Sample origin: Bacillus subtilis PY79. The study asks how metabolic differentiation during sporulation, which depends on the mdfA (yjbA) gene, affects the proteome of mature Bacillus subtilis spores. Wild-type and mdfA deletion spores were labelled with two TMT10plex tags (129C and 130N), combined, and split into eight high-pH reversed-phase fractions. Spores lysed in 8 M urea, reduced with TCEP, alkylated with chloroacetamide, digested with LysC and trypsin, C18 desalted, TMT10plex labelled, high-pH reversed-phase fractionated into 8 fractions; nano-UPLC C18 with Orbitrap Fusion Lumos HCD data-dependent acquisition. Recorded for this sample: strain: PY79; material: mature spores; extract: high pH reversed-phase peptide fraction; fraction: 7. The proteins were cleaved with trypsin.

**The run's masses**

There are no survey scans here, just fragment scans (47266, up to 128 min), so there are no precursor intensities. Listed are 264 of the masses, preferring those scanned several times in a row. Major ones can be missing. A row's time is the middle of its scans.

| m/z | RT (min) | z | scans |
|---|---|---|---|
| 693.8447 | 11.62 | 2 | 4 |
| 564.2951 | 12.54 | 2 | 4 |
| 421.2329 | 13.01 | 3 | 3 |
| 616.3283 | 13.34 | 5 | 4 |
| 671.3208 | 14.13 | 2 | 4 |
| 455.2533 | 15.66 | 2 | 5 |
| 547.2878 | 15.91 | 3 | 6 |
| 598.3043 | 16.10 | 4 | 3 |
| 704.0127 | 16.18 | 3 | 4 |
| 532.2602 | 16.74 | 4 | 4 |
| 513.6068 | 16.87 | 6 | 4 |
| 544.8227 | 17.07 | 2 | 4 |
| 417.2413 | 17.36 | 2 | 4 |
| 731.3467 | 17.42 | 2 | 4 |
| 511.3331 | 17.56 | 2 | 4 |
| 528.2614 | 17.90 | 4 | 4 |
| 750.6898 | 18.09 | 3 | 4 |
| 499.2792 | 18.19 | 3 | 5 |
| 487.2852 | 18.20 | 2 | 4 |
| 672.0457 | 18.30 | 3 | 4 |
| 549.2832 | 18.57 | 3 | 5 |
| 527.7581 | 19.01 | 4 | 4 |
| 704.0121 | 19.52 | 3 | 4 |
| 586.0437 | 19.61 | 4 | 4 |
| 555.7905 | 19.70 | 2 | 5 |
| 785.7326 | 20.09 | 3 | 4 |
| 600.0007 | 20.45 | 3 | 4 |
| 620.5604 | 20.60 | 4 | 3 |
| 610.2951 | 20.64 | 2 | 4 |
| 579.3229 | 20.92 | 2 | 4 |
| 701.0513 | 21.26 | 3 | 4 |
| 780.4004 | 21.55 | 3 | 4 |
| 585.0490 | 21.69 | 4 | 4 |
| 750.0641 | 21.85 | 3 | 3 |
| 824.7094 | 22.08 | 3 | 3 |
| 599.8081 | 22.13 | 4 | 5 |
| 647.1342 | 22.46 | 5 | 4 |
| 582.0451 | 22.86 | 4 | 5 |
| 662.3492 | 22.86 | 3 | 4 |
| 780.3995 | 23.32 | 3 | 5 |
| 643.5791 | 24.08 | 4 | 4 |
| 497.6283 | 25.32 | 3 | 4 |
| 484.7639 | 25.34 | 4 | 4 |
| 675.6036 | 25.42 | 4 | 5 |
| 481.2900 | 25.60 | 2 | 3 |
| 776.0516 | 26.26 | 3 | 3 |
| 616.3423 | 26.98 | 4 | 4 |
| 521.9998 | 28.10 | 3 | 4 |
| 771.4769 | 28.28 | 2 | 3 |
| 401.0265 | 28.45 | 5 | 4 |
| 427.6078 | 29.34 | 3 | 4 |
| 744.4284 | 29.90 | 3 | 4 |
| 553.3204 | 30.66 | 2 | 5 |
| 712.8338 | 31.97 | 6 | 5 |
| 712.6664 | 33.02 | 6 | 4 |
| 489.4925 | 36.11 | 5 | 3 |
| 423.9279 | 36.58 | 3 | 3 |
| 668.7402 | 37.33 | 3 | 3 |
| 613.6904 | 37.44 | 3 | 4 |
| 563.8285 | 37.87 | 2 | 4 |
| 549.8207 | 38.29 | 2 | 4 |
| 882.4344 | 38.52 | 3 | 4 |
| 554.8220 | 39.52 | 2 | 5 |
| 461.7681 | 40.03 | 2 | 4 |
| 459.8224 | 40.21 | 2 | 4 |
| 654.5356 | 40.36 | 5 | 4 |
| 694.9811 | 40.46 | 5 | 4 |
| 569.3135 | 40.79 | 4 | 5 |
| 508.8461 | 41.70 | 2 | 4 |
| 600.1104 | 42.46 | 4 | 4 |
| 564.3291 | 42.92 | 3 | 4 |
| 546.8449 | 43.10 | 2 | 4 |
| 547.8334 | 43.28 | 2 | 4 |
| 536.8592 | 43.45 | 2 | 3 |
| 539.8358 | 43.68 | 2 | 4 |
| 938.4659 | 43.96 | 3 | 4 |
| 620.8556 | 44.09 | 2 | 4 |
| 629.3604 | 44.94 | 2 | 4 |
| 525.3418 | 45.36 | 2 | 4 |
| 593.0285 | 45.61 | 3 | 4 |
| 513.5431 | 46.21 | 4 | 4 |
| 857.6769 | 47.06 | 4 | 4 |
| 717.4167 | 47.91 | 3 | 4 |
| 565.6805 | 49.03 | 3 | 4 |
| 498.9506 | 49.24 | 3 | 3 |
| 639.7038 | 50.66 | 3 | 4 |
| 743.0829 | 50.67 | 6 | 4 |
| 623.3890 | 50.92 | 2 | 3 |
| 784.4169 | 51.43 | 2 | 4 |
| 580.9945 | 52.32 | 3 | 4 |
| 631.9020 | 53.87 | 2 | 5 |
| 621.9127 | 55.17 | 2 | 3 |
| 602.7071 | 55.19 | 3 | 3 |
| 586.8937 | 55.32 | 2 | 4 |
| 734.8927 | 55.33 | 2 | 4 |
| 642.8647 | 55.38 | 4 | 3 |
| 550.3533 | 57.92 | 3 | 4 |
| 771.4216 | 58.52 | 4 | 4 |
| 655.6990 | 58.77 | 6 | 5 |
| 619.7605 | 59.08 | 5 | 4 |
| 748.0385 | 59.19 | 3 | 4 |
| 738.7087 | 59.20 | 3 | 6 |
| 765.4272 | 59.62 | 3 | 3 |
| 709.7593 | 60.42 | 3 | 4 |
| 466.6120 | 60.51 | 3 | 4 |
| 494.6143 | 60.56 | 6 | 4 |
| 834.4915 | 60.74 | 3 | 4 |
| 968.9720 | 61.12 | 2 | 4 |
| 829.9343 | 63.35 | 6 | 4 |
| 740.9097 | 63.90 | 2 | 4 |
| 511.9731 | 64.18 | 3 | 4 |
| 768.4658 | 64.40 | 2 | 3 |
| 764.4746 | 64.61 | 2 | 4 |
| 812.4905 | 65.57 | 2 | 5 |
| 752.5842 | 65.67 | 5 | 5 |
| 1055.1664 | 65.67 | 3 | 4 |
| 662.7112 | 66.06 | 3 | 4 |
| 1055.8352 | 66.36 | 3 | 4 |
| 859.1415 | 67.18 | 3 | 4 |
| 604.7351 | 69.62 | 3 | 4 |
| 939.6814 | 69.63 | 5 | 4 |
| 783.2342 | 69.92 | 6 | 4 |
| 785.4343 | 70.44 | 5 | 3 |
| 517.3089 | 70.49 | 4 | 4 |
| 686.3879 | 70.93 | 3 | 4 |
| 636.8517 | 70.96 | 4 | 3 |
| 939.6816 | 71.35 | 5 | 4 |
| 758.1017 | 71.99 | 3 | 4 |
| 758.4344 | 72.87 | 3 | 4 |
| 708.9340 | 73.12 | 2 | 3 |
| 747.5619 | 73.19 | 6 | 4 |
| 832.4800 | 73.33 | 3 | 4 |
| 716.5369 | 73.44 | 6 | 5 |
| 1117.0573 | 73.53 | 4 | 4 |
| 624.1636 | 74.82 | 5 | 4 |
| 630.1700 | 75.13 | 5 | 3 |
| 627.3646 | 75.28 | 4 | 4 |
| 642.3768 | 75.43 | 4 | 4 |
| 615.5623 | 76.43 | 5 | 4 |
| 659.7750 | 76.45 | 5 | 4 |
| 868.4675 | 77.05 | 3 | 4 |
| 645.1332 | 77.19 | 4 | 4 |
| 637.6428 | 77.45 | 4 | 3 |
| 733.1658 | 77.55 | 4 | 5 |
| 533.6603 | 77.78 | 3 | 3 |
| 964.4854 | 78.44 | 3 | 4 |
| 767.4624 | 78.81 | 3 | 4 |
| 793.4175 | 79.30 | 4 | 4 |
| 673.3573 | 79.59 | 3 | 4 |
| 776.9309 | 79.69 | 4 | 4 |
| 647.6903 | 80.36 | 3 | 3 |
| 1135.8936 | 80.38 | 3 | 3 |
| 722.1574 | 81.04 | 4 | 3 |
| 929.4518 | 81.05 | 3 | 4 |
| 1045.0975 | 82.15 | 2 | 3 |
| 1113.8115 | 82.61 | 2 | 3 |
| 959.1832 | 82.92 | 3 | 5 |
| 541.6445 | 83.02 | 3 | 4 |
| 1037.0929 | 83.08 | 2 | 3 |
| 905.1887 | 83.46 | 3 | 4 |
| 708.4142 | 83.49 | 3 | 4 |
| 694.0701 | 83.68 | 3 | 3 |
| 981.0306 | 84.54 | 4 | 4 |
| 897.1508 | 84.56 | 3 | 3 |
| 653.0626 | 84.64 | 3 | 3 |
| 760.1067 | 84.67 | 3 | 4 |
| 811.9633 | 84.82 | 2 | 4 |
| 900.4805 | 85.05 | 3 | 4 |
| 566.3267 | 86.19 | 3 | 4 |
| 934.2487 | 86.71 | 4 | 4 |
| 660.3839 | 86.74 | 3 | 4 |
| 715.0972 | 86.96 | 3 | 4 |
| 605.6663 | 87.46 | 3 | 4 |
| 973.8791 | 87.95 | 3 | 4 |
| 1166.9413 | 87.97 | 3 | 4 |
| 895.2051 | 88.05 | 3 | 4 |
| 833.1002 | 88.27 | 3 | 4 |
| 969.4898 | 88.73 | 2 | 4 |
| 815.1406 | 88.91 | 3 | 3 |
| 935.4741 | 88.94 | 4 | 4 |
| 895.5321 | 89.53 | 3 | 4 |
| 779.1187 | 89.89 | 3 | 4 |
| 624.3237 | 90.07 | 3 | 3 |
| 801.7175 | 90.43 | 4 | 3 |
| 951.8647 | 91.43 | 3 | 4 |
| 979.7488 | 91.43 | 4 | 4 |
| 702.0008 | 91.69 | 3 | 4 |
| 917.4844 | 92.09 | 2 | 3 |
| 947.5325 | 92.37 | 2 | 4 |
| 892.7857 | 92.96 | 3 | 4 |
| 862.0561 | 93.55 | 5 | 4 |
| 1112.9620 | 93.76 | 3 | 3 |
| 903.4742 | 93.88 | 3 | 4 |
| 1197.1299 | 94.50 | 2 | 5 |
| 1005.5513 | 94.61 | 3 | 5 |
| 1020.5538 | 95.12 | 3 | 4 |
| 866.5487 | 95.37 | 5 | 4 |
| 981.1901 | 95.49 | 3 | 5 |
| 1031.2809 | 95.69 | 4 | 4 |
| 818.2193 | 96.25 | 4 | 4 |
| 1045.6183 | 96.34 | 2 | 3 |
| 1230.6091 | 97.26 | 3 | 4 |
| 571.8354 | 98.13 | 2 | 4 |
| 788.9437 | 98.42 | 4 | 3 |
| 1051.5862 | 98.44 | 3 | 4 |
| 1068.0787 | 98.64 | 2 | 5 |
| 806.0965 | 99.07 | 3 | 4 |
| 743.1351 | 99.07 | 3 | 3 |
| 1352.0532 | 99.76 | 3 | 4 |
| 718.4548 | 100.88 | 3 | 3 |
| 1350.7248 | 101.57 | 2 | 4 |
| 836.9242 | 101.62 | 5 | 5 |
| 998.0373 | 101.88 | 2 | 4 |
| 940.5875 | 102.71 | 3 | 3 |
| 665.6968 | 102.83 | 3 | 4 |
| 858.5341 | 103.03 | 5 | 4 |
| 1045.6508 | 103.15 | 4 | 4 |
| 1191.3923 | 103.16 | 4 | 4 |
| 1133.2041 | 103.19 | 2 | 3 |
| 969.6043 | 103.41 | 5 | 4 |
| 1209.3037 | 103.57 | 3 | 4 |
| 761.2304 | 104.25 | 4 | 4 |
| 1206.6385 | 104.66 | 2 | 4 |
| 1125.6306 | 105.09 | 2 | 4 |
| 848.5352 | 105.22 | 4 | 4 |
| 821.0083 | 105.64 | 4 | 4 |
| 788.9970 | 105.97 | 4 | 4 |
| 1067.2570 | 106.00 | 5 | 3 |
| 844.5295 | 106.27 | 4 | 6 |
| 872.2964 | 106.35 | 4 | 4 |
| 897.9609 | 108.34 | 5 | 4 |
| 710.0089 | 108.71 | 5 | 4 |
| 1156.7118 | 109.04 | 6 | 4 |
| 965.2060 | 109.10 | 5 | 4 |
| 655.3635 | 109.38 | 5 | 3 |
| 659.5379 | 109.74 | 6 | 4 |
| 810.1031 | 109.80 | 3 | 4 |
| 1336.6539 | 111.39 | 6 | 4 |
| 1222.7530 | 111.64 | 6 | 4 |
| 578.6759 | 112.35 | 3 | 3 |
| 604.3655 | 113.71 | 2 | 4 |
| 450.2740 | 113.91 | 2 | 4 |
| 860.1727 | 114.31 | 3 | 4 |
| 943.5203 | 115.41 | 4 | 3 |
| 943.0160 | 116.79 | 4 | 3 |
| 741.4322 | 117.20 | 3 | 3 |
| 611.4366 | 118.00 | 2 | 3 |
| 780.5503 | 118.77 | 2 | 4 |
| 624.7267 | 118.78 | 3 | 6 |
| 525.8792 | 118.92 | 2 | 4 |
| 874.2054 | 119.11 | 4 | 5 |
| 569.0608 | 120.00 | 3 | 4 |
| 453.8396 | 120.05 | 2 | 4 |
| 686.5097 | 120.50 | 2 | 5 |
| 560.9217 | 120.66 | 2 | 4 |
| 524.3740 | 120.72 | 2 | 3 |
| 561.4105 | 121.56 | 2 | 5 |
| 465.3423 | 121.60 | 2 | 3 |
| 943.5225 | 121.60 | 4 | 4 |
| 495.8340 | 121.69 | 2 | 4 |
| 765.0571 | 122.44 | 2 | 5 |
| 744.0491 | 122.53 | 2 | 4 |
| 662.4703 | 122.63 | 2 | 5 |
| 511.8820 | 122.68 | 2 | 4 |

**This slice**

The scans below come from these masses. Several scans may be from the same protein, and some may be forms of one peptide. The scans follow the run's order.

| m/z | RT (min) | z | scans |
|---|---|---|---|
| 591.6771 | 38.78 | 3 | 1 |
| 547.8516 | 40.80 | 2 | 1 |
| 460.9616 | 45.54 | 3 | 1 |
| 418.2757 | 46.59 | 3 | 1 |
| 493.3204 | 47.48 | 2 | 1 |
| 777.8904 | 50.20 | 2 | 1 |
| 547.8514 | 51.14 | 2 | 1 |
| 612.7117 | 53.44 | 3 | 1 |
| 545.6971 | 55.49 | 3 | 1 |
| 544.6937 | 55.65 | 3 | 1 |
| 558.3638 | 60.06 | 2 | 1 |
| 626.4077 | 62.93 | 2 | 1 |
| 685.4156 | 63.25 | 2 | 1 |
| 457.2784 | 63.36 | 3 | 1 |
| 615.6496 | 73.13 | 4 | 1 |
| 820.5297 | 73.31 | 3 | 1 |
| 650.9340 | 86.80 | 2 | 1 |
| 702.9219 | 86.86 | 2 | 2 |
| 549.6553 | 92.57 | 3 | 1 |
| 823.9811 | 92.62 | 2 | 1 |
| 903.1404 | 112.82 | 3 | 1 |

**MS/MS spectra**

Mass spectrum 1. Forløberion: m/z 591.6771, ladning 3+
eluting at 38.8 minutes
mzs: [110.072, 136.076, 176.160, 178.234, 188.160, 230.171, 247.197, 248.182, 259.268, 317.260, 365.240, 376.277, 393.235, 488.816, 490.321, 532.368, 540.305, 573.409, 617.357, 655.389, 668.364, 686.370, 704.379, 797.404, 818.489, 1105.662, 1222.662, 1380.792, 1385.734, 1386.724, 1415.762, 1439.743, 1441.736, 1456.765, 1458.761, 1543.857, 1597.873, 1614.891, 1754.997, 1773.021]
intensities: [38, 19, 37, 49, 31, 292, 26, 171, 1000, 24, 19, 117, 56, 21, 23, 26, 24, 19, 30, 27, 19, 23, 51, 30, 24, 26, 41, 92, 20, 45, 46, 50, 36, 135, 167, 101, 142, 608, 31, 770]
Top candidate: [TMT6plex]-YFQEENK[TMT6plex]K[TMT6plex], probability 0.90
Protein: Inosine-5'-monophosphate dehydrogenase (guaB, P21879)
Annotated peaks: 376.277 -> y1 +K[TMT6plex] | 488.816 -> y4^2+ +ENK[TMT6plex] | 1105.662 -> y5 +E | 1380.792 -> y7 +FQ | 393.235 -> b1 +[TMT6plex]-Y | 540.305 -> b2 +F | 668.364 -> b3 +Q | 797.404 -> b4 +E | 365.240 -> a1 | 1773.021 -> parent | 136.076 -> imm(Y) | 230.171 -> whole tag

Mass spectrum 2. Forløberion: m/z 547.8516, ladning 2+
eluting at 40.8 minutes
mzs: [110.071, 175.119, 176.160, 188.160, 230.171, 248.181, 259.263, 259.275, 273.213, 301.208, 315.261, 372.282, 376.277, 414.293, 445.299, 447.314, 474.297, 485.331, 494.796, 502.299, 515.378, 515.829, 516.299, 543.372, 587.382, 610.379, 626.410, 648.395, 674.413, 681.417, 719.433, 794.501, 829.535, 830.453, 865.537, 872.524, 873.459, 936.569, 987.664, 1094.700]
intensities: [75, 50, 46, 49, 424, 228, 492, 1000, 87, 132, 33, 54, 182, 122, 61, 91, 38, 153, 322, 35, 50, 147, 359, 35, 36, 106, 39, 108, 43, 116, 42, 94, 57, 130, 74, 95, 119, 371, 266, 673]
Top candidate: [TMT6plex]-APGPVLRR, probability 0.40
Protein: Monooxygenase YjiB (yjiB, A0A8I1WKD0), if the peptide is right
Annotated peaks: 175.119 -> y1 +R | 543.372 -> y4 +VLR | 794.501 -> y7 +PGP | 301.208 -> b1 +[TMT6plex]-A | 273.213 -> a1 | 1094.700 -> parent | 230.171 -> whole tag

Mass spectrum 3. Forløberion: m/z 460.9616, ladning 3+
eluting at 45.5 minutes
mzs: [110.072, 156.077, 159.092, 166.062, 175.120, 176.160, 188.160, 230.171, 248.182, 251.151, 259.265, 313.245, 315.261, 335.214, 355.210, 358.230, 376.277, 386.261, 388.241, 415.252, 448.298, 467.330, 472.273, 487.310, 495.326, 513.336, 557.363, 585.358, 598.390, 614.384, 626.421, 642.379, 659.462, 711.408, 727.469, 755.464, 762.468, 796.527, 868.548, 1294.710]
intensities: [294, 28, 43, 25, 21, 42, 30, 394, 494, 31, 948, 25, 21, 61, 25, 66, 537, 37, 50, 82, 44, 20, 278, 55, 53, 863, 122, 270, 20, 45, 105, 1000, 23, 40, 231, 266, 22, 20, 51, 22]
Top candidate: [TMT6plex]-QGGLGIIHK[TMT6plex], probability 0.99
Protein: Inosine-5'-monophosphate dehydrogenase (guaB, P21879)
Annotated peaks: 376.277 -> y1 +K[TMT6plex] | 513.336 -> y2 +H | 626.421 -> y3 +I | 796.527 -> y5 +GI | 358.230 -> b1 +[TMT6plex]-Q | 415.252 -> b2 +G | 472.273 -> b3 +G | 585.358 -> b4 +L | 642.379 -> b5 +G | 755.464 -> b6 +I | 868.548 -> b7 +I | 495.326 -> y2-H2O | 557.363 -> a4 | 614.384 -> a5 | 727.469 -> a6 | 251.151 -> int. IH | 110.072 -> imm(H) | 230.171 -> whole tag

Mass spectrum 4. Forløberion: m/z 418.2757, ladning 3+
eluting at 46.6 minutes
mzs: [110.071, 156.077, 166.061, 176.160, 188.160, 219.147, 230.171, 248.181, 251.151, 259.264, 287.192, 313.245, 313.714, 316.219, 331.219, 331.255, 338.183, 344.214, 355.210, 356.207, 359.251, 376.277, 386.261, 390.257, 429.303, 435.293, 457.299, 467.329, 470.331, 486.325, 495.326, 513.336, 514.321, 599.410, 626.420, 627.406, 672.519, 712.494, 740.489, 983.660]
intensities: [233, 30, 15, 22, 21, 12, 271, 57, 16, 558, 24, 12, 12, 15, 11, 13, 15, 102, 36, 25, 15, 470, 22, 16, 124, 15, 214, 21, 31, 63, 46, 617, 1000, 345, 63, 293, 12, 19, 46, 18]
Relative to scan 3, this peptide measures about 128.06 Da lighter. Recurring here: that scan's y1, y2 and y3. Moved by the same mass: scan 3's b2 to 287.192 (b1 here), b3 to 344.214 (b2 here), b4 to 457.299 (b3 here), b5 to 514.321 (b4 here), b6 to 627.406 (b5 here).
Top candidate: [TMT6plex]-GGLGIIHK[TMT6plex], probability 0.99
Protein: Inosine-5'-monophosphate dehydrogenase (guaB, P21879)
Annotated peaks: 376.277 -> y1 +K[TMT6plex] | 513.336 -> y2 +H | 626.420 -> y3 +I | 313.714 -> y3^2+ | 287.192 -> b1 +[TMT6plex]-G | 344.214 -> b2 +G | 457.299 -> b3 +L | 514.321 -> b4 +G | 627.406 -> b5 +I | 740.489 -> b6 +I | 359.251 -> y1-NH3 | 495.326 -> y2-H2O | 390.257 -> y5-NH3^2+ | 316.219 -> a2 | 429.303 -> a3 | 486.325 -> a4 | 599.410 -> a5 | 712.494 -> a6 | 251.151 -> int. IH | 110.071 -> imm(H) | 230.171 -> whole tag

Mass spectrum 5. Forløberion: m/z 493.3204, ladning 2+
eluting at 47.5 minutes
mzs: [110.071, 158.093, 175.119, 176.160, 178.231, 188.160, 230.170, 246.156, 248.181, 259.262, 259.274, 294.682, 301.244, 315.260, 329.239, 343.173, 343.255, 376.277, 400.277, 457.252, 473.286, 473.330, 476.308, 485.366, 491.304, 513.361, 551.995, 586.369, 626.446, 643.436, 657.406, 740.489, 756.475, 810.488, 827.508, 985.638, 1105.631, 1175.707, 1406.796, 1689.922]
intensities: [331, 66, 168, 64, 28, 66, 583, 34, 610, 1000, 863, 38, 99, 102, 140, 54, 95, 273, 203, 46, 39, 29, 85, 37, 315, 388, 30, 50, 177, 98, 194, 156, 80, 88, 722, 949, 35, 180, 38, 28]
Top candidate: [TMT6plex]-VALLNAR, probability 0.99
Protein: FMN-dependent NADH:quinone oxidoreductase 1 (azoR1, O35022)
Annotated peaks: 175.119 -> y1 +R | 246.156 -> y2 +A | 473.286 -> y4 +LN | 586.369 -> y5 +L | 657.406 -> y6 +A | 329.239 -> b1 +[TMT6plex]-V | 400.277 -> b2 +A | 513.361 -> b3 +L | 626.446 -> b4 +L | 740.489 -> b5 +N | 158.093 -> y1-NH3 | 343.173 -> y3-NH3 | 301.244 -> a1 | 485.366 -> a3 | 985.638 -> parent | 230.170 -> whole tag

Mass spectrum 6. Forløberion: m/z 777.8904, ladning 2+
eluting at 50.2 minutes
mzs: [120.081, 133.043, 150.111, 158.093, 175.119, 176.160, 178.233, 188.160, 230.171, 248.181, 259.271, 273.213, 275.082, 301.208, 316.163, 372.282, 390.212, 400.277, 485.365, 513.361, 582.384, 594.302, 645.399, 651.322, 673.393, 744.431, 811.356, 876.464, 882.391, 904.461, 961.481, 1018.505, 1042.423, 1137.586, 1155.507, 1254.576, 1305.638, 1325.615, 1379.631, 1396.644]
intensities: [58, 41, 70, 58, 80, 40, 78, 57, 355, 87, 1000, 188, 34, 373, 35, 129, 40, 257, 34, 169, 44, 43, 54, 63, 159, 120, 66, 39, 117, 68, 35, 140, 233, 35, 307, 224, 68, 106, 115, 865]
Top candidate: [TMT6plex]-AVLC[Carbamidomethyl]AC[Carbamidomethyl]GGFGTGR, probability 0.99
Protein: Probable murein peptide carboxypeptidase (ykfA, O34851)
Annotated peaks: 175.119 -> y1 +R | 390.212 -> y4 +GTG | 594.302 -> y6 +GF | 651.322 -> y7 +G | 811.356 -> y8 +C[Carbamidomethyl] | 882.391 -> y9 +A | 1042.423 -> y10 +C[Carbamidomethyl] | 1155.507 -> y11 +L | 1254.576 -> y12 +V | 301.208 -> b1 +[TMT6plex]-A | 400.277 -> b2 +V | 513.361 -> b3 +L | 673.393 -> b4 +C[Carbamidomethyl] | 744.431 -> b5 +A | 904.461 -> b6 +C[Carbamidomethyl] | 961.481 -> b7 +G | 1018.505 -> b8 +G | 158.093 -> y1-NH3 | 316.163 -> y3-NH3 | 1305.638 -> b11-H2O | 273.213 -> a1 | 372.282 -> a2 | 485.365 -> a3 | 645.399 -> a4 | 876.464 -> a6 | 275.082 -> int. C[Carbamidomethyl]GG | 120.081 -> imm(F) | 133.043 -> imm(C(cam)) | 230.171 -> whole tag

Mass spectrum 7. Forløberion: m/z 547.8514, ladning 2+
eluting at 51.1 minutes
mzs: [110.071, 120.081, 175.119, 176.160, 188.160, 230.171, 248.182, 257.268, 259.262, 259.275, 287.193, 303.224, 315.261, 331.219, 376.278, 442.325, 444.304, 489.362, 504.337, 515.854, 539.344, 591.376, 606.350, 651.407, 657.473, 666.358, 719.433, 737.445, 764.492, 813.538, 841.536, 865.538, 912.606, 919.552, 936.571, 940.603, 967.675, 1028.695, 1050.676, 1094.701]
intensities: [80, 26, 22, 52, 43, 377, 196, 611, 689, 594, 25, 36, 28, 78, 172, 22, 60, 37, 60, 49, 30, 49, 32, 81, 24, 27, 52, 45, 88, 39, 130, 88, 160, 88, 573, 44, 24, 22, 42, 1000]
Top candidate: [TMT6plex]-APGPVLRR, probability 0.25
Protein: Monooxygenase YjiB (yjiB, A0A8I1WKD0), if the peptide is right
Annotated peaks: 175.119 -> y1 +R | 331.219 -> y2 +R | 444.304 -> y3 +L | 651.407 -> b5 | 764.492 -> b6 +L | 539.344 -> parent-NH3^2+ | 1094.701 -> parent | 230.171 -> whole tag

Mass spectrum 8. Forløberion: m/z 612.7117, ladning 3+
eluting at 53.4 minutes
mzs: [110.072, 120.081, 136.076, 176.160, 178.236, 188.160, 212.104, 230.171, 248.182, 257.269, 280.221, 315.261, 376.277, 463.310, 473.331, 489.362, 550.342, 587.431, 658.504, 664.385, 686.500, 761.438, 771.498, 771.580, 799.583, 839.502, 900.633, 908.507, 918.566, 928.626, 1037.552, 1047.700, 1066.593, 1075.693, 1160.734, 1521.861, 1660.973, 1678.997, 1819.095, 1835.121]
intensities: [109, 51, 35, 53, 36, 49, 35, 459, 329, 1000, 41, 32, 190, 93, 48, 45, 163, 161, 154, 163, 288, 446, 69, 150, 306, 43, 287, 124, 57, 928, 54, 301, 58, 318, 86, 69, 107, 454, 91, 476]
Top candidate: [TMT6plex]-K[TMT6plex]VIEFPNSSK[TMT6plex], probability 0.99
Protein: Inosine-5'-monophosphate dehydrogenase (guaB, P21879)
Annotated peaks: 376.277 -> y1 +K[TMT6plex] | 463.310 -> y2 +S | 550.342 -> y3 +S | 664.385 -> y4 +N | 761.438 -> y5 +P | 908.507 -> y6 +F | 1037.552 -> y7 +E | 587.431 -> b1 +[TMT6plex]-K[TMT6plex] | 686.500 -> b2 +V | 799.583 -> b3 +I | 928.626 -> b4 +E | 1075.693 -> b5 +F | 658.504 -> a2 | 900.633 -> a4 | 1047.700 -> a5 | 918.566 -> parent^2+ | 212.104 -> int. PN | 120.081 -> imm(F) | 230.171 -> whole tag

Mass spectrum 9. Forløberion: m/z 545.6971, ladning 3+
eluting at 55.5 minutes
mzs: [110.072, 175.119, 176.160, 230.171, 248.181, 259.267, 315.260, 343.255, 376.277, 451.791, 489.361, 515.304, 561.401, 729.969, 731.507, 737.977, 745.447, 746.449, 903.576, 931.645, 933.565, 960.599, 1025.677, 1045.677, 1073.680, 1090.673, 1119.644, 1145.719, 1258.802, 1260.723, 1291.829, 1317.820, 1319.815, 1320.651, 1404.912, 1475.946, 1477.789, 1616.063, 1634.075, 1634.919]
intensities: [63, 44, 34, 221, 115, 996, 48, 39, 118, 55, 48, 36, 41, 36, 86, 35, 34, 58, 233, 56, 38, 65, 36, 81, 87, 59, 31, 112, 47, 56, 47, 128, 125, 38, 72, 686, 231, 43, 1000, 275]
Top candidate: [TMT6plex]-LK[TMT6plex]SDGLALK[TMT6plex] with an M+3 precursor, probability 0.70
Protein: Uncharacterized membrane protein YhaH (yhaH, O07516), if the peptide is right
Annotated peaks: 376.277 -> y1 +K[TMT6plex] | 489.361 -> y2 +L | 343.255 -> b1 +[TMT6plex]-L | 451.791 -> b4^2+ +K[TMT6plex]SD | 315.260 -> a1 | 230.171 -> whole tag

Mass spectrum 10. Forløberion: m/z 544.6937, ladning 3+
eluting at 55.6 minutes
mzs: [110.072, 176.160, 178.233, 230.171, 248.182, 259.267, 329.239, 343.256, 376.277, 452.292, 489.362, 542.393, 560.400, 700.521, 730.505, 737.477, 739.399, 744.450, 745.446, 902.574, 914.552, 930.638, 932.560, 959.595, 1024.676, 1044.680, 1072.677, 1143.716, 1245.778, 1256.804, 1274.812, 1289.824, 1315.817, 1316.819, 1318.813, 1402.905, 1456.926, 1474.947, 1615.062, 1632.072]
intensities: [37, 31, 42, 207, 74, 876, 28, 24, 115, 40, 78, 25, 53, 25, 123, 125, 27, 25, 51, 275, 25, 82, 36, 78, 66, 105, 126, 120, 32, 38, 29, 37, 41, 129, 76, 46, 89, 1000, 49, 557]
Top candidate: [TMT6plex]-LK[TMT6plex]SDGLALK[TMT6plex], probability 0.99
Protein: Uncharacterized membrane protein YhaH (yhaH, O07516)
Annotated peaks: 376.277 -> y1 +K[TMT6plex] | 489.362 -> y2 +L | 560.400 -> y3 +A | 730.505 -> y5 +GL | 932.560 -> y7 +SD | 1289.824 -> y8 +K[TMT6plex] | 343.256 -> b1 +[TMT6plex]-L | 700.521 -> b2 +K[TMT6plex] | 902.574 -> b4 +SD | 959.595 -> b5 +G | 1072.677 -> b6 +L | 1143.716 -> b7 +A | 1256.804 -> b8 +L | 914.552 -> y7-H2O | 1044.680 -> a6 | 1632.072 -> parent | 230.171 -> whole tag

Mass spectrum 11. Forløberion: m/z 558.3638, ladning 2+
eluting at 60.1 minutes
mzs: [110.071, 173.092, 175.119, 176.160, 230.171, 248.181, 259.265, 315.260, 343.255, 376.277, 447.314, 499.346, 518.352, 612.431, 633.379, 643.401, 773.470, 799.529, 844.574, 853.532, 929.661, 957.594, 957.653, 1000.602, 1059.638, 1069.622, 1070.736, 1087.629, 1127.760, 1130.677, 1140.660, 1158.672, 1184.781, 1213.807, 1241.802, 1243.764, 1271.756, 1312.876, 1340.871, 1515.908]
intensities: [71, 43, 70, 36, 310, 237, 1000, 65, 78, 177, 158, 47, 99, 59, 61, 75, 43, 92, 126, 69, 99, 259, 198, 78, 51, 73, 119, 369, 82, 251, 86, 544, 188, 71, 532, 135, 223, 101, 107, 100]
Top candidate: [TMT6plex]-LVGIITNR with an M+1 precursor, probability 0.70
Protein: Inosine-5'-monophosphate dehydrogenase (guaB, P21879), if the peptide is right
Annotated peaks: 175.119 -> y1 +R | 343.255 -> b1 +[TMT6plex]-L | 499.346 -> b3 +VG | 612.431 -> b4 +I | 315.260 -> a1 | 230.171 -> whole tag

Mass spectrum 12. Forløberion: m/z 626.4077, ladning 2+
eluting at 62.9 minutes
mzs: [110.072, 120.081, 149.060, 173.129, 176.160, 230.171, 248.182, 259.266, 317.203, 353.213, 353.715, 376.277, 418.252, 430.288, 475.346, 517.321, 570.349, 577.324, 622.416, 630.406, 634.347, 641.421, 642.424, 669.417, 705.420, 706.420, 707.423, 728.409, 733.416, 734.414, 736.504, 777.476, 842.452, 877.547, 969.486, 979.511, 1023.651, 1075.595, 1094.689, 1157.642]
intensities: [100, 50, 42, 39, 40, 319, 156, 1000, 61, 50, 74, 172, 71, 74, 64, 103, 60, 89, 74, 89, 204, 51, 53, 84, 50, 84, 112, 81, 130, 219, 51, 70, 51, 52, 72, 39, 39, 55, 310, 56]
Top candidate: [TMT6plex]-STVLFVK[TMT6plex], probability 0.99
Protein: FMN-dependent NADH:quinone oxidoreductase 1 (azoR1, O35022)
Annotated peaks: 376.277 -> y1 +K[TMT6plex] | 475.346 -> y2 +V | 622.416 -> y3 +F | 317.203 -> b1 +[TMT6plex]-S | 418.252 -> b2 +T | 517.321 -> b3 +V | 630.406 -> b4 +L | 777.476 -> b5 +F | 120.081 -> imm(F) | 230.171 -> whole tag

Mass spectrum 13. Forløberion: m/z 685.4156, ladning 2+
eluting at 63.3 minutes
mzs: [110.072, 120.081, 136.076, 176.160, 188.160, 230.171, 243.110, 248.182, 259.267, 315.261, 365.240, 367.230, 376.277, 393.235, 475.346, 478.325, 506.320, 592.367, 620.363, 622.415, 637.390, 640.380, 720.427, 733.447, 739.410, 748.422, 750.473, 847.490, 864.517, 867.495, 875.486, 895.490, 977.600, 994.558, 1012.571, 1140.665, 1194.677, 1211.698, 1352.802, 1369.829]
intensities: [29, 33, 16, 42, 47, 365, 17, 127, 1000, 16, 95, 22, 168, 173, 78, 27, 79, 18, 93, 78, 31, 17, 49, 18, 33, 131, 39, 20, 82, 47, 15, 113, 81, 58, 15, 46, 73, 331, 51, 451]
Top candidate: [TMT6plex]-YLNQFVK[TMT6plex], probability 0.99
Protein: FMN-dependent NADH:quinone oxidoreductase 1 (azoR1, O35022)
Annotated peaks: 376.277 -> y1 +K[TMT6plex] | 475.346 -> y2 +V | 622.415 -> y3 +F | 750.473 -> y4 +Q | 864.517 -> y5 +N | 977.600 -> y6 +L | 393.235 -> b1 +[TMT6plex]-Y | 506.320 -> b2 +L | 620.363 -> b3 +N | 748.422 -> b4 +Q | 895.490 -> b5 +F | 994.558 -> b6 +V | 733.447 -> y4-NH3 | 367.230 -> y4-NH3^2+ | 847.490 -> y5-NH3 | 365.240 -> a1 | 478.325 -> a2 | 592.367 -> a3 | 720.427 -> a4 | 867.495 -> a5 | 1369.829 -> parent | 120.081 -> imm(F) | 136.076 -> imm(Y) | 230.171 -> whole tag

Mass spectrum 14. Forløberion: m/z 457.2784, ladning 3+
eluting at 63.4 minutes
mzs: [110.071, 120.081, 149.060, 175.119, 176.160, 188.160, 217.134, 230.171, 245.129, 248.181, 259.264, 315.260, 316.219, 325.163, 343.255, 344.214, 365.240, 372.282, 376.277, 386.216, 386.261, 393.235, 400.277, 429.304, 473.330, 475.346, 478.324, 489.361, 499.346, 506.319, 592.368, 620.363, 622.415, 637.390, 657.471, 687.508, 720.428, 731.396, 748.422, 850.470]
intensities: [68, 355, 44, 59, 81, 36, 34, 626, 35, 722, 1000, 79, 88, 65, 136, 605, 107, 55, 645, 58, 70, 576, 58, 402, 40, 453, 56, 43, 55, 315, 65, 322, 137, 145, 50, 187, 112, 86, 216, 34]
Same neutral mass as scan 13, at another charge and at about the same time. The peaks in common include scan 13's b1, b2, b3, b4, y1, y2 and y3.
Top candidate: [TMT6plex]-YLNQFVK[TMT6plex], probability 0.99
Protein: FMN-dependent NADH:quinone oxidoreductase 1 (azoR1, O35022)
Annotated peaks: 376.277 -> y1 +K[TMT6plex] | 475.346 -> y2 +V | 622.415 -> y3 +F | 393.235 -> b1 +[TMT6plex]-Y | 506.319 -> b2 +L | 620.363 -> b3 +N | 748.422 -> b4 +Q | 731.396 -> b4-NH3 | 365.240 -> a1 | 478.324 -> a2 | 592.368 -> a3 | 720.428 -> a4 | 120.081 -> imm(F) | 230.171 -> whole tag

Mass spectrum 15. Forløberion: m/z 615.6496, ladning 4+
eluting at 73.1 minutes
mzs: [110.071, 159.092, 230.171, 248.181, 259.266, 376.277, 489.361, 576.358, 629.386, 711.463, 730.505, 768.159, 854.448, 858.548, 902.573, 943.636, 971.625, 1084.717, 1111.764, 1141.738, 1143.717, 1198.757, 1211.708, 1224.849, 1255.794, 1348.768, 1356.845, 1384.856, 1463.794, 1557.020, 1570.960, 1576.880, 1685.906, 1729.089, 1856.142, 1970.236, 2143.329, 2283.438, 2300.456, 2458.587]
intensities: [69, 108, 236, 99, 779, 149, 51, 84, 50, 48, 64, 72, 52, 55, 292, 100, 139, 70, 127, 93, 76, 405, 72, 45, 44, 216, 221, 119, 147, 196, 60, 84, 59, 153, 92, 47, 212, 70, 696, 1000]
Top candidate: [TMT6plex]-LK[TMT6plex]SDGLALK[TMT6plex]DQLIK[TMT6plex] with an M+1 precursor, probability 0.80
Protein: Uncharacterized membrane protein YhaH (yhaH, O07516), if the peptide is right
Annotated peaks: 376.277 -> y1 +K[TMT6plex] | 489.361 -> y2 +I | 730.505 -> y4 +QL | 1557.020 -> y10 | 902.573 -> b4 | 1143.717 -> b7 +GLA | 1729.089 -> b10 +LK[TMT6plex]D | 1970.236 -> b12 +QL | 2458.587 -> parent | 230.171 -> whole tag

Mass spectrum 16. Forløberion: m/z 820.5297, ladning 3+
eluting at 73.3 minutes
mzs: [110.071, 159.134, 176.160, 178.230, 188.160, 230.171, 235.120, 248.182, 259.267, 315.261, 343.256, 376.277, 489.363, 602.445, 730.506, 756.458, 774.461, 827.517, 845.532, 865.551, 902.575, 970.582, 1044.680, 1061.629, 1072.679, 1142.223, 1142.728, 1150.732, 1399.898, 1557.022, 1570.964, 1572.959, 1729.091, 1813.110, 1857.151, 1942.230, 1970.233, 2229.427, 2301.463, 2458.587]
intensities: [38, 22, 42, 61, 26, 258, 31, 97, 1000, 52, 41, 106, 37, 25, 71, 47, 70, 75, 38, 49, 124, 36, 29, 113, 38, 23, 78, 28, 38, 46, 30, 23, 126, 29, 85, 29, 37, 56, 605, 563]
Top candidate: [TMT6plex]-LK[TMT6plex]SDGLALK[TMT6plex]DQLIK[TMT6plex] with an M+1 precursor, probability 0.99
Protein: Uncharacterized membrane protein YhaH (yhaH, O07516)
Annotated peaks: 376.277 -> y1 +K[TMT6plex] | 489.363 -> y2 +I | 602.445 -> y3 +L | 730.506 -> y4 +Q | 845.532 -> y5 +D | 1557.022 -> y10 | 343.256 -> b1 +[TMT6plex]-L | 902.575 -> b4 +K[TMT6plex]SD | 1072.679 -> b6 +GL | 1729.091 -> b10 | 1857.151 -> b11 +Q | 1970.233 -> b12 +L | 827.517 -> y5-H2O | 315.261 -> a1 | 1044.680 -> a6 | 1942.230 -> a12 | 2458.587 -> parent | 230.171 -> whole tag

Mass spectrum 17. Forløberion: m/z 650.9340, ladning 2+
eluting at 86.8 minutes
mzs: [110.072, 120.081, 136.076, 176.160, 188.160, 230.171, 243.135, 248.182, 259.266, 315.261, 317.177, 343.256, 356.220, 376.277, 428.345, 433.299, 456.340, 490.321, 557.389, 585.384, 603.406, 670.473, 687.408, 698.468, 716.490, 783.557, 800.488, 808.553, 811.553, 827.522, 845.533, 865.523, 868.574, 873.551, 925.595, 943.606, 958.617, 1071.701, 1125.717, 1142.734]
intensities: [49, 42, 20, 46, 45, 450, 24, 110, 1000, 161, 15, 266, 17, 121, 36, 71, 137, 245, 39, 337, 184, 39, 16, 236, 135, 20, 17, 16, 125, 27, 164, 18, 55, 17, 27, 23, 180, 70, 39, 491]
Top candidate: [TMT6plex]-LIELLGGK[TMT6plex], probability 0.99
Protein: PTS system sucrose-specific EIIBC component (sacP, P05306)
Annotated peaks: 376.277 -> y1 +K[TMT6plex] | 433.299 -> y2 +G | 490.321 -> y3 +G | 603.406 -> y4 +L | 716.490 -> y5 +L | 845.533 -> y6 +E | 958.617 -> y7 +I | 343.256 -> b1 +[TMT6plex]-L | 456.340 -> b2 +I | 585.384 -> b3 +E | 698.468 -> b4 +L | 811.553 -> b5 +L | 868.574 -> b6 +G | 925.595 -> b7 +G | 827.522 -> y6-H2O | 315.261 -> a1 | 428.345 -> a2 | 557.389 -> a3 | 670.473 -> a4 | 783.557 -> a5 | 243.135 -> int. IE | 356.220 -> int. IEL | 230.171 -> whole tag

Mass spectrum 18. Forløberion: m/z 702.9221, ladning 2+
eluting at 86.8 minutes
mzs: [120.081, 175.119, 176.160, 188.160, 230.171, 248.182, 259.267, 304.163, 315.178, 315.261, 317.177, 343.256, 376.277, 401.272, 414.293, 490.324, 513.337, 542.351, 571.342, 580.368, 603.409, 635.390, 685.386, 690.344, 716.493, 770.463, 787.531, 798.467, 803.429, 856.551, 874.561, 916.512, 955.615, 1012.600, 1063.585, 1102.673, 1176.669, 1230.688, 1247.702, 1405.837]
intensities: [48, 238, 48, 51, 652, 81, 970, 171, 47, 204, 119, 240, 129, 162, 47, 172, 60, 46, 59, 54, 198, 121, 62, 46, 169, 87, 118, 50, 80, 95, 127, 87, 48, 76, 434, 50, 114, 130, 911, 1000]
Top candidate: [TMT6plex]-IAAGIDFSLIR, probability 0.90
Protein: Probable murein peptide carboxypeptidase (ykfA, O34851)
Annotated peaks: 175.119 -> y1 +R | 635.390 -> y5 | 343.256 -> b1 +[TMT6plex]-I | 414.293 -> b2 +A | 542.351 -> b4 +AG | 770.463 -> b6 +ID | 315.261 -> a1 | 120.081 -> imm(F) | 230.171 -> whole tag

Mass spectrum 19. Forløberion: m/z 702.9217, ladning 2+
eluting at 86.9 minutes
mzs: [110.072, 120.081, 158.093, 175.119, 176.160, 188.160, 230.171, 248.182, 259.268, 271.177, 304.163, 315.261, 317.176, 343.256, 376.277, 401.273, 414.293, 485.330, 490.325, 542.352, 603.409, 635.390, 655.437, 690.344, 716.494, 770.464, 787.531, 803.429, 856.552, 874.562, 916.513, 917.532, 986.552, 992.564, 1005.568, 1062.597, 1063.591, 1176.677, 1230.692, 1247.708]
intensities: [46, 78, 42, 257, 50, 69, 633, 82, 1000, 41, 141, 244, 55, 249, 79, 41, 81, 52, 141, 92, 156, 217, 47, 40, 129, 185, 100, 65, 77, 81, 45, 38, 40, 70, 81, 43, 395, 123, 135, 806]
Same precursor as scan 18 and at about the same time. Shared peaks include that scan's b1, b2, b4, b6, y1 and y5.
Top candidate: [TMT6plex]-IAAGIDFSLIR, probability 0.99
Protein: Probable murein peptide carboxypeptidase (ykfA, O34851)
Annotated peaks: 175.119 -> y1 +R | 635.390 -> y5 | 1062.597 -> y10 | 343.256 -> b1 +[TMT6plex]-I | 414.293 -> b2 +A | 485.330 -> b3 +A | 542.352 -> b4 +G | 655.437 -> b5 +I | 770.464 -> b6 +D | 917.532 -> b7 +F | 158.093 -> y1-NH3 | 271.177 -> y2-NH3 | 986.552 -> b8-H2O | 315.261 -> a1 | 120.081 -> imm(F) | 230.171 -> whole tag

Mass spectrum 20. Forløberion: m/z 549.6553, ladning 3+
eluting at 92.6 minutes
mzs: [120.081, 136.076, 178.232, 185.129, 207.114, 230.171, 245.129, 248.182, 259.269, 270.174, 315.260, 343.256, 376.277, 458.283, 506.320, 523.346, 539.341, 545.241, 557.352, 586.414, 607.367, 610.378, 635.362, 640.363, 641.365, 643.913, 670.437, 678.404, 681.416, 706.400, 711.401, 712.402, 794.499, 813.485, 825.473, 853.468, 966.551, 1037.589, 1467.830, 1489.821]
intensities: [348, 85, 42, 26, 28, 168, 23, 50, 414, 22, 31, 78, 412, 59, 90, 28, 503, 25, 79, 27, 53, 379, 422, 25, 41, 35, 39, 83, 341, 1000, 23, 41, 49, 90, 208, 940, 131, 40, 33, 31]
Top candidate: [TMT6plex]-LYEAFLAAYK[TMT6plex], probability 0.99
Protein: FMN-dependent NADH:quinone oxidoreductase 1 (azoR1, O35022)
Annotated peaks: 376.277 -> y1 +K[TMT6plex] | 539.341 -> y2 +Y | 270.174 -> y2^2+ | 610.378 -> y3 +A | 681.416 -> y4 +A | 794.499 -> y5 +L | 343.256 -> b1 +[TMT6plex]-L | 506.320 -> b2 +Y | 635.362 -> b3 +E | 706.400 -> b4 +A | 853.468 -> b5 +F | 966.551 -> b6 +L | 1037.589 -> b7 +A | 315.260 -> a1 | 607.367 -> a3 | 678.404 -> a4 | 825.473 -> a5 | 185.129 -> int. LA | 120.081 -> imm(F) | 136.076 -> imm(Y) | 230.171 -> whole tag

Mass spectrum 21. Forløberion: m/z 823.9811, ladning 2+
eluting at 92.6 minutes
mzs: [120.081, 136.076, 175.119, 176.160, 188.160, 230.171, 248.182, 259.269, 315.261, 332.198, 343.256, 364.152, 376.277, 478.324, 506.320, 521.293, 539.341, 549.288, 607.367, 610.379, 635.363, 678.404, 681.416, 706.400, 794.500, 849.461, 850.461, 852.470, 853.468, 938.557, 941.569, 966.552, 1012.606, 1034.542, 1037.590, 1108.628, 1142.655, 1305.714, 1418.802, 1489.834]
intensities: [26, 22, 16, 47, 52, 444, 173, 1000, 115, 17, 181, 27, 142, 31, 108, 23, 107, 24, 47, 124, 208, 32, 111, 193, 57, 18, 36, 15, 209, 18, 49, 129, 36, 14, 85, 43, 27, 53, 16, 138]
Same neutral mass as scan 20, at another charge and at about the same time. Recurring here: scan 20's b5, b6, b7, y1, y2, y3, y4 and y5.
Top candidate: [TMT6plex]-LYEAFLAAYK[TMT6plex], probability 0.99
Protein: FMN-dependent NADH:quinone oxidoreductase 1 (azoR1, O35022)
Annotated peaks: 376.277 -> y1 +K[TMT6plex] | 539.341 -> y2 +Y | 610.379 -> y3 +A | 681.416 -> y4 +A | 794.500 -> y5 +L | 941.569 -> y6 +F | 1012.606 -> y7 +A | 343.256 -> b1 +[TMT6plex]-L | 506.320 -> b2 +Y | 635.363 -> b3 +E | 706.400 -> b4 +A | 853.468 -> b5 +F | 966.552 -> b6 +L | 1037.590 -> b7 +A | 1108.628 -> b8 +A | 315.261 -> a1 | 478.324 -> a2 | 607.367 -> a3 | 678.404 -> a4 | 938.557 -> a6 | 332.198 -> int. AFL | 364.152 -> int. YEA | 120.081 -> imm(F) | 136.076 -> imm(Y) | 230.171 -> whole tag

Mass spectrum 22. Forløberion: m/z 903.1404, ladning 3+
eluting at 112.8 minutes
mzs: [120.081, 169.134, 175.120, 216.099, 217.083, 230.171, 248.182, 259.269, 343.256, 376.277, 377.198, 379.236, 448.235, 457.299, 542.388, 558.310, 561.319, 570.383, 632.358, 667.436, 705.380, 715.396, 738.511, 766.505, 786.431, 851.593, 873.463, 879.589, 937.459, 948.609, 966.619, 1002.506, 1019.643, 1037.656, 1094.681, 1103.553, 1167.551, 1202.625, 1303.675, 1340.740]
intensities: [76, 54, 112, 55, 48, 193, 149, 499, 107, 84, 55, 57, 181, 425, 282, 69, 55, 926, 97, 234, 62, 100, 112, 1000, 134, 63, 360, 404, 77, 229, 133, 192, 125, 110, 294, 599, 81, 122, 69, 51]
Top candidate: [TMT6plex]-LNIPVISAGMDTVTESAM[Oxidation]AIAMAR, probability 0.99
Protein: Inosine-5'-monophosphate dehydrogenase (guaB, P21879)
Annotated peaks: 175.120 -> y1 +R | 377.198 -> y3 +MA | 448.235 -> y4 +A | 561.319 -> y5 +I | 632.358 -> y6 +A | 937.459 -> y9 +SAM[Oxidation] | 1167.551 -> y11 +TE | 343.256 -> b1 +[TMT6plex]-L | 457.299 -> b2 +N | 570.383 -> b3 +I | 667.436 -> b4 +P | 766.505 -> b5 +V | 879.589 -> b6 +I | 966.619 -> b7 +S | 1037.656 -> b8 +A | 1094.681 -> b9 +G | 1340.740 -> b11 +MD | 715.396 -> y7-CH4SO | 786.431 -> y8-CH4SO | 873.463 -> y9-CH4SO | 1002.506 -> y10-CH4SO | 1103.553 -> y11-CH4SO | 1202.625 -> y12-CH4SO | 1303.675 -> y13-CH4SO | 948.609 -> b7-H2O | 1019.643 -> b8-H2O | 542.388 -> a3 | 738.511 -> a5 | 851.593 -> a6 | 216.099 -> int. SAG | 217.083 -> int. DT | 230.171 -> whole tag

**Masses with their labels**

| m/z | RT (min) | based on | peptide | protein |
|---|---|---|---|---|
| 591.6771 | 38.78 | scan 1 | [TMT6plex]-YFQEENK[TMT6plex]K[TMT6plex] | guaB |
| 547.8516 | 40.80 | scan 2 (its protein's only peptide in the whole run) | [TMT6plex]-APGPVLRR (only a guess) | yjiB, if the peptide is right (rests on one peptide) |
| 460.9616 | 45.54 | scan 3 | [TMT6plex]-QGGLGIIHK[TMT6plex] | guaB |
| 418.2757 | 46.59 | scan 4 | [TMT6plex]-GGLGIIHK[TMT6plex] | guaB |
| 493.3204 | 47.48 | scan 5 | [TMT6plex]-VALLNAR | azoR1 |
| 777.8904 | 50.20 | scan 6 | [TMT6plex]-AVLC[Carbamidomethyl]AC[Carbamidomethyl]GGFGTGR | ykfA |
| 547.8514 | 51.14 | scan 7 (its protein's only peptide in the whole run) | [TMT6plex]-APGPVLRR (only a guess) | yjiB, if the peptide is right (rests on one peptide) |
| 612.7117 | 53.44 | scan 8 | [TMT6plex]-K[TMT6plex]VIEFPNSSK[TMT6plex] | guaB |
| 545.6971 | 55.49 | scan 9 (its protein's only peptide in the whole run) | [TMT6plex]-LK[TMT6plex]SDGLALK[TMT6plex] with an M+3 precursor (uncertain) | yhaH, if the peptide is right (rests on one peptide) |
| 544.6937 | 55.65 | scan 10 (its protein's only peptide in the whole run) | [TMT6plex]-LK[TMT6plex]SDGLALK[TMT6plex] | yhaH (rests on one peptide) |
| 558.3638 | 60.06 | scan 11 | [TMT6plex]-LVGIITNR with an M+1 precursor (uncertain) | guaB, if the peptide is right |
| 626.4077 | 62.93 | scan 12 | [TMT6plex]-STVLFVK[TMT6plex] | azoR1 |
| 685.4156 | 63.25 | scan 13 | [TMT6plex]-YLNQFVK[TMT6plex] | azoR1 |
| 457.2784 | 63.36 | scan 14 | [TMT6plex]-YLNQFVK[TMT6plex] | azoR1 |
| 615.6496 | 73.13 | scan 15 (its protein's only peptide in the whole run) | [TMT6plex]-LK[TMT6plex]SDGLALK[TMT6plex]DQLIK[TMT6plex] with an M+1 precursor (uncertain) | yhaH, if the peptide is right (rests on one peptide) |
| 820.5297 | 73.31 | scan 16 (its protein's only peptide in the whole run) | [TMT6plex]-LK[TMT6plex]SDGLALK[TMT6plex]DQLIK[TMT6plex] with an M+1 precursor | yhaH (rests on one peptide) |
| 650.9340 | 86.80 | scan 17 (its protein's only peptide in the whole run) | [TMT6plex]-LIELLGGK[TMT6plex] | sacP (rests on one peptide) |
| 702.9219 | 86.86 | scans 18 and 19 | [TMT6plex]-IAAGIDFSLIR | ykfA |
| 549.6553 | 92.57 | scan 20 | [TMT6plex]-LYEAFLAAYK[TMT6plex] | azoR1 |
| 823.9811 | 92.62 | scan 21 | [TMT6plex]-LYEAFLAAYK[TMT6plex] | azoR1 |
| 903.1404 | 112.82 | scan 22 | [TMT6plex]-LNIPVISAGMDTVTESAM[Oxidation]AIAMAR | guaB |

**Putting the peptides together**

- Scans 1, 3, 4, 8 and 22: 5 peptides of Inosine-5'-monophosphate dehydrogenase (guaB, P21879). These scans cover residues 42-74, 206-215 and 405-412 of its 488 residues. Scan 11 may belong here too.
- Scans 5, 12, 13, 14, 20 and 21: 4 peptides of FMN-dependent NADH:quinone oxidoreductase 1 (azoR1, O35022). These scans cover residues 2-8, 22-31, 83-89 and 138-144 of its 208 residues.
- Scans 6, 18 and 19: 2 peptides of Probable murein peptide carboxypeptidase (ykfA, O34851). These scans cover residues 83-106 of its 319 residues.
- Scans 10 and 16: 2 peptides of Uncharacterized membrane protein YhaH (yhaH, O07516). These scans cover residues 51-64 of its 118 residues. Scans 9 and 15 may belong here too.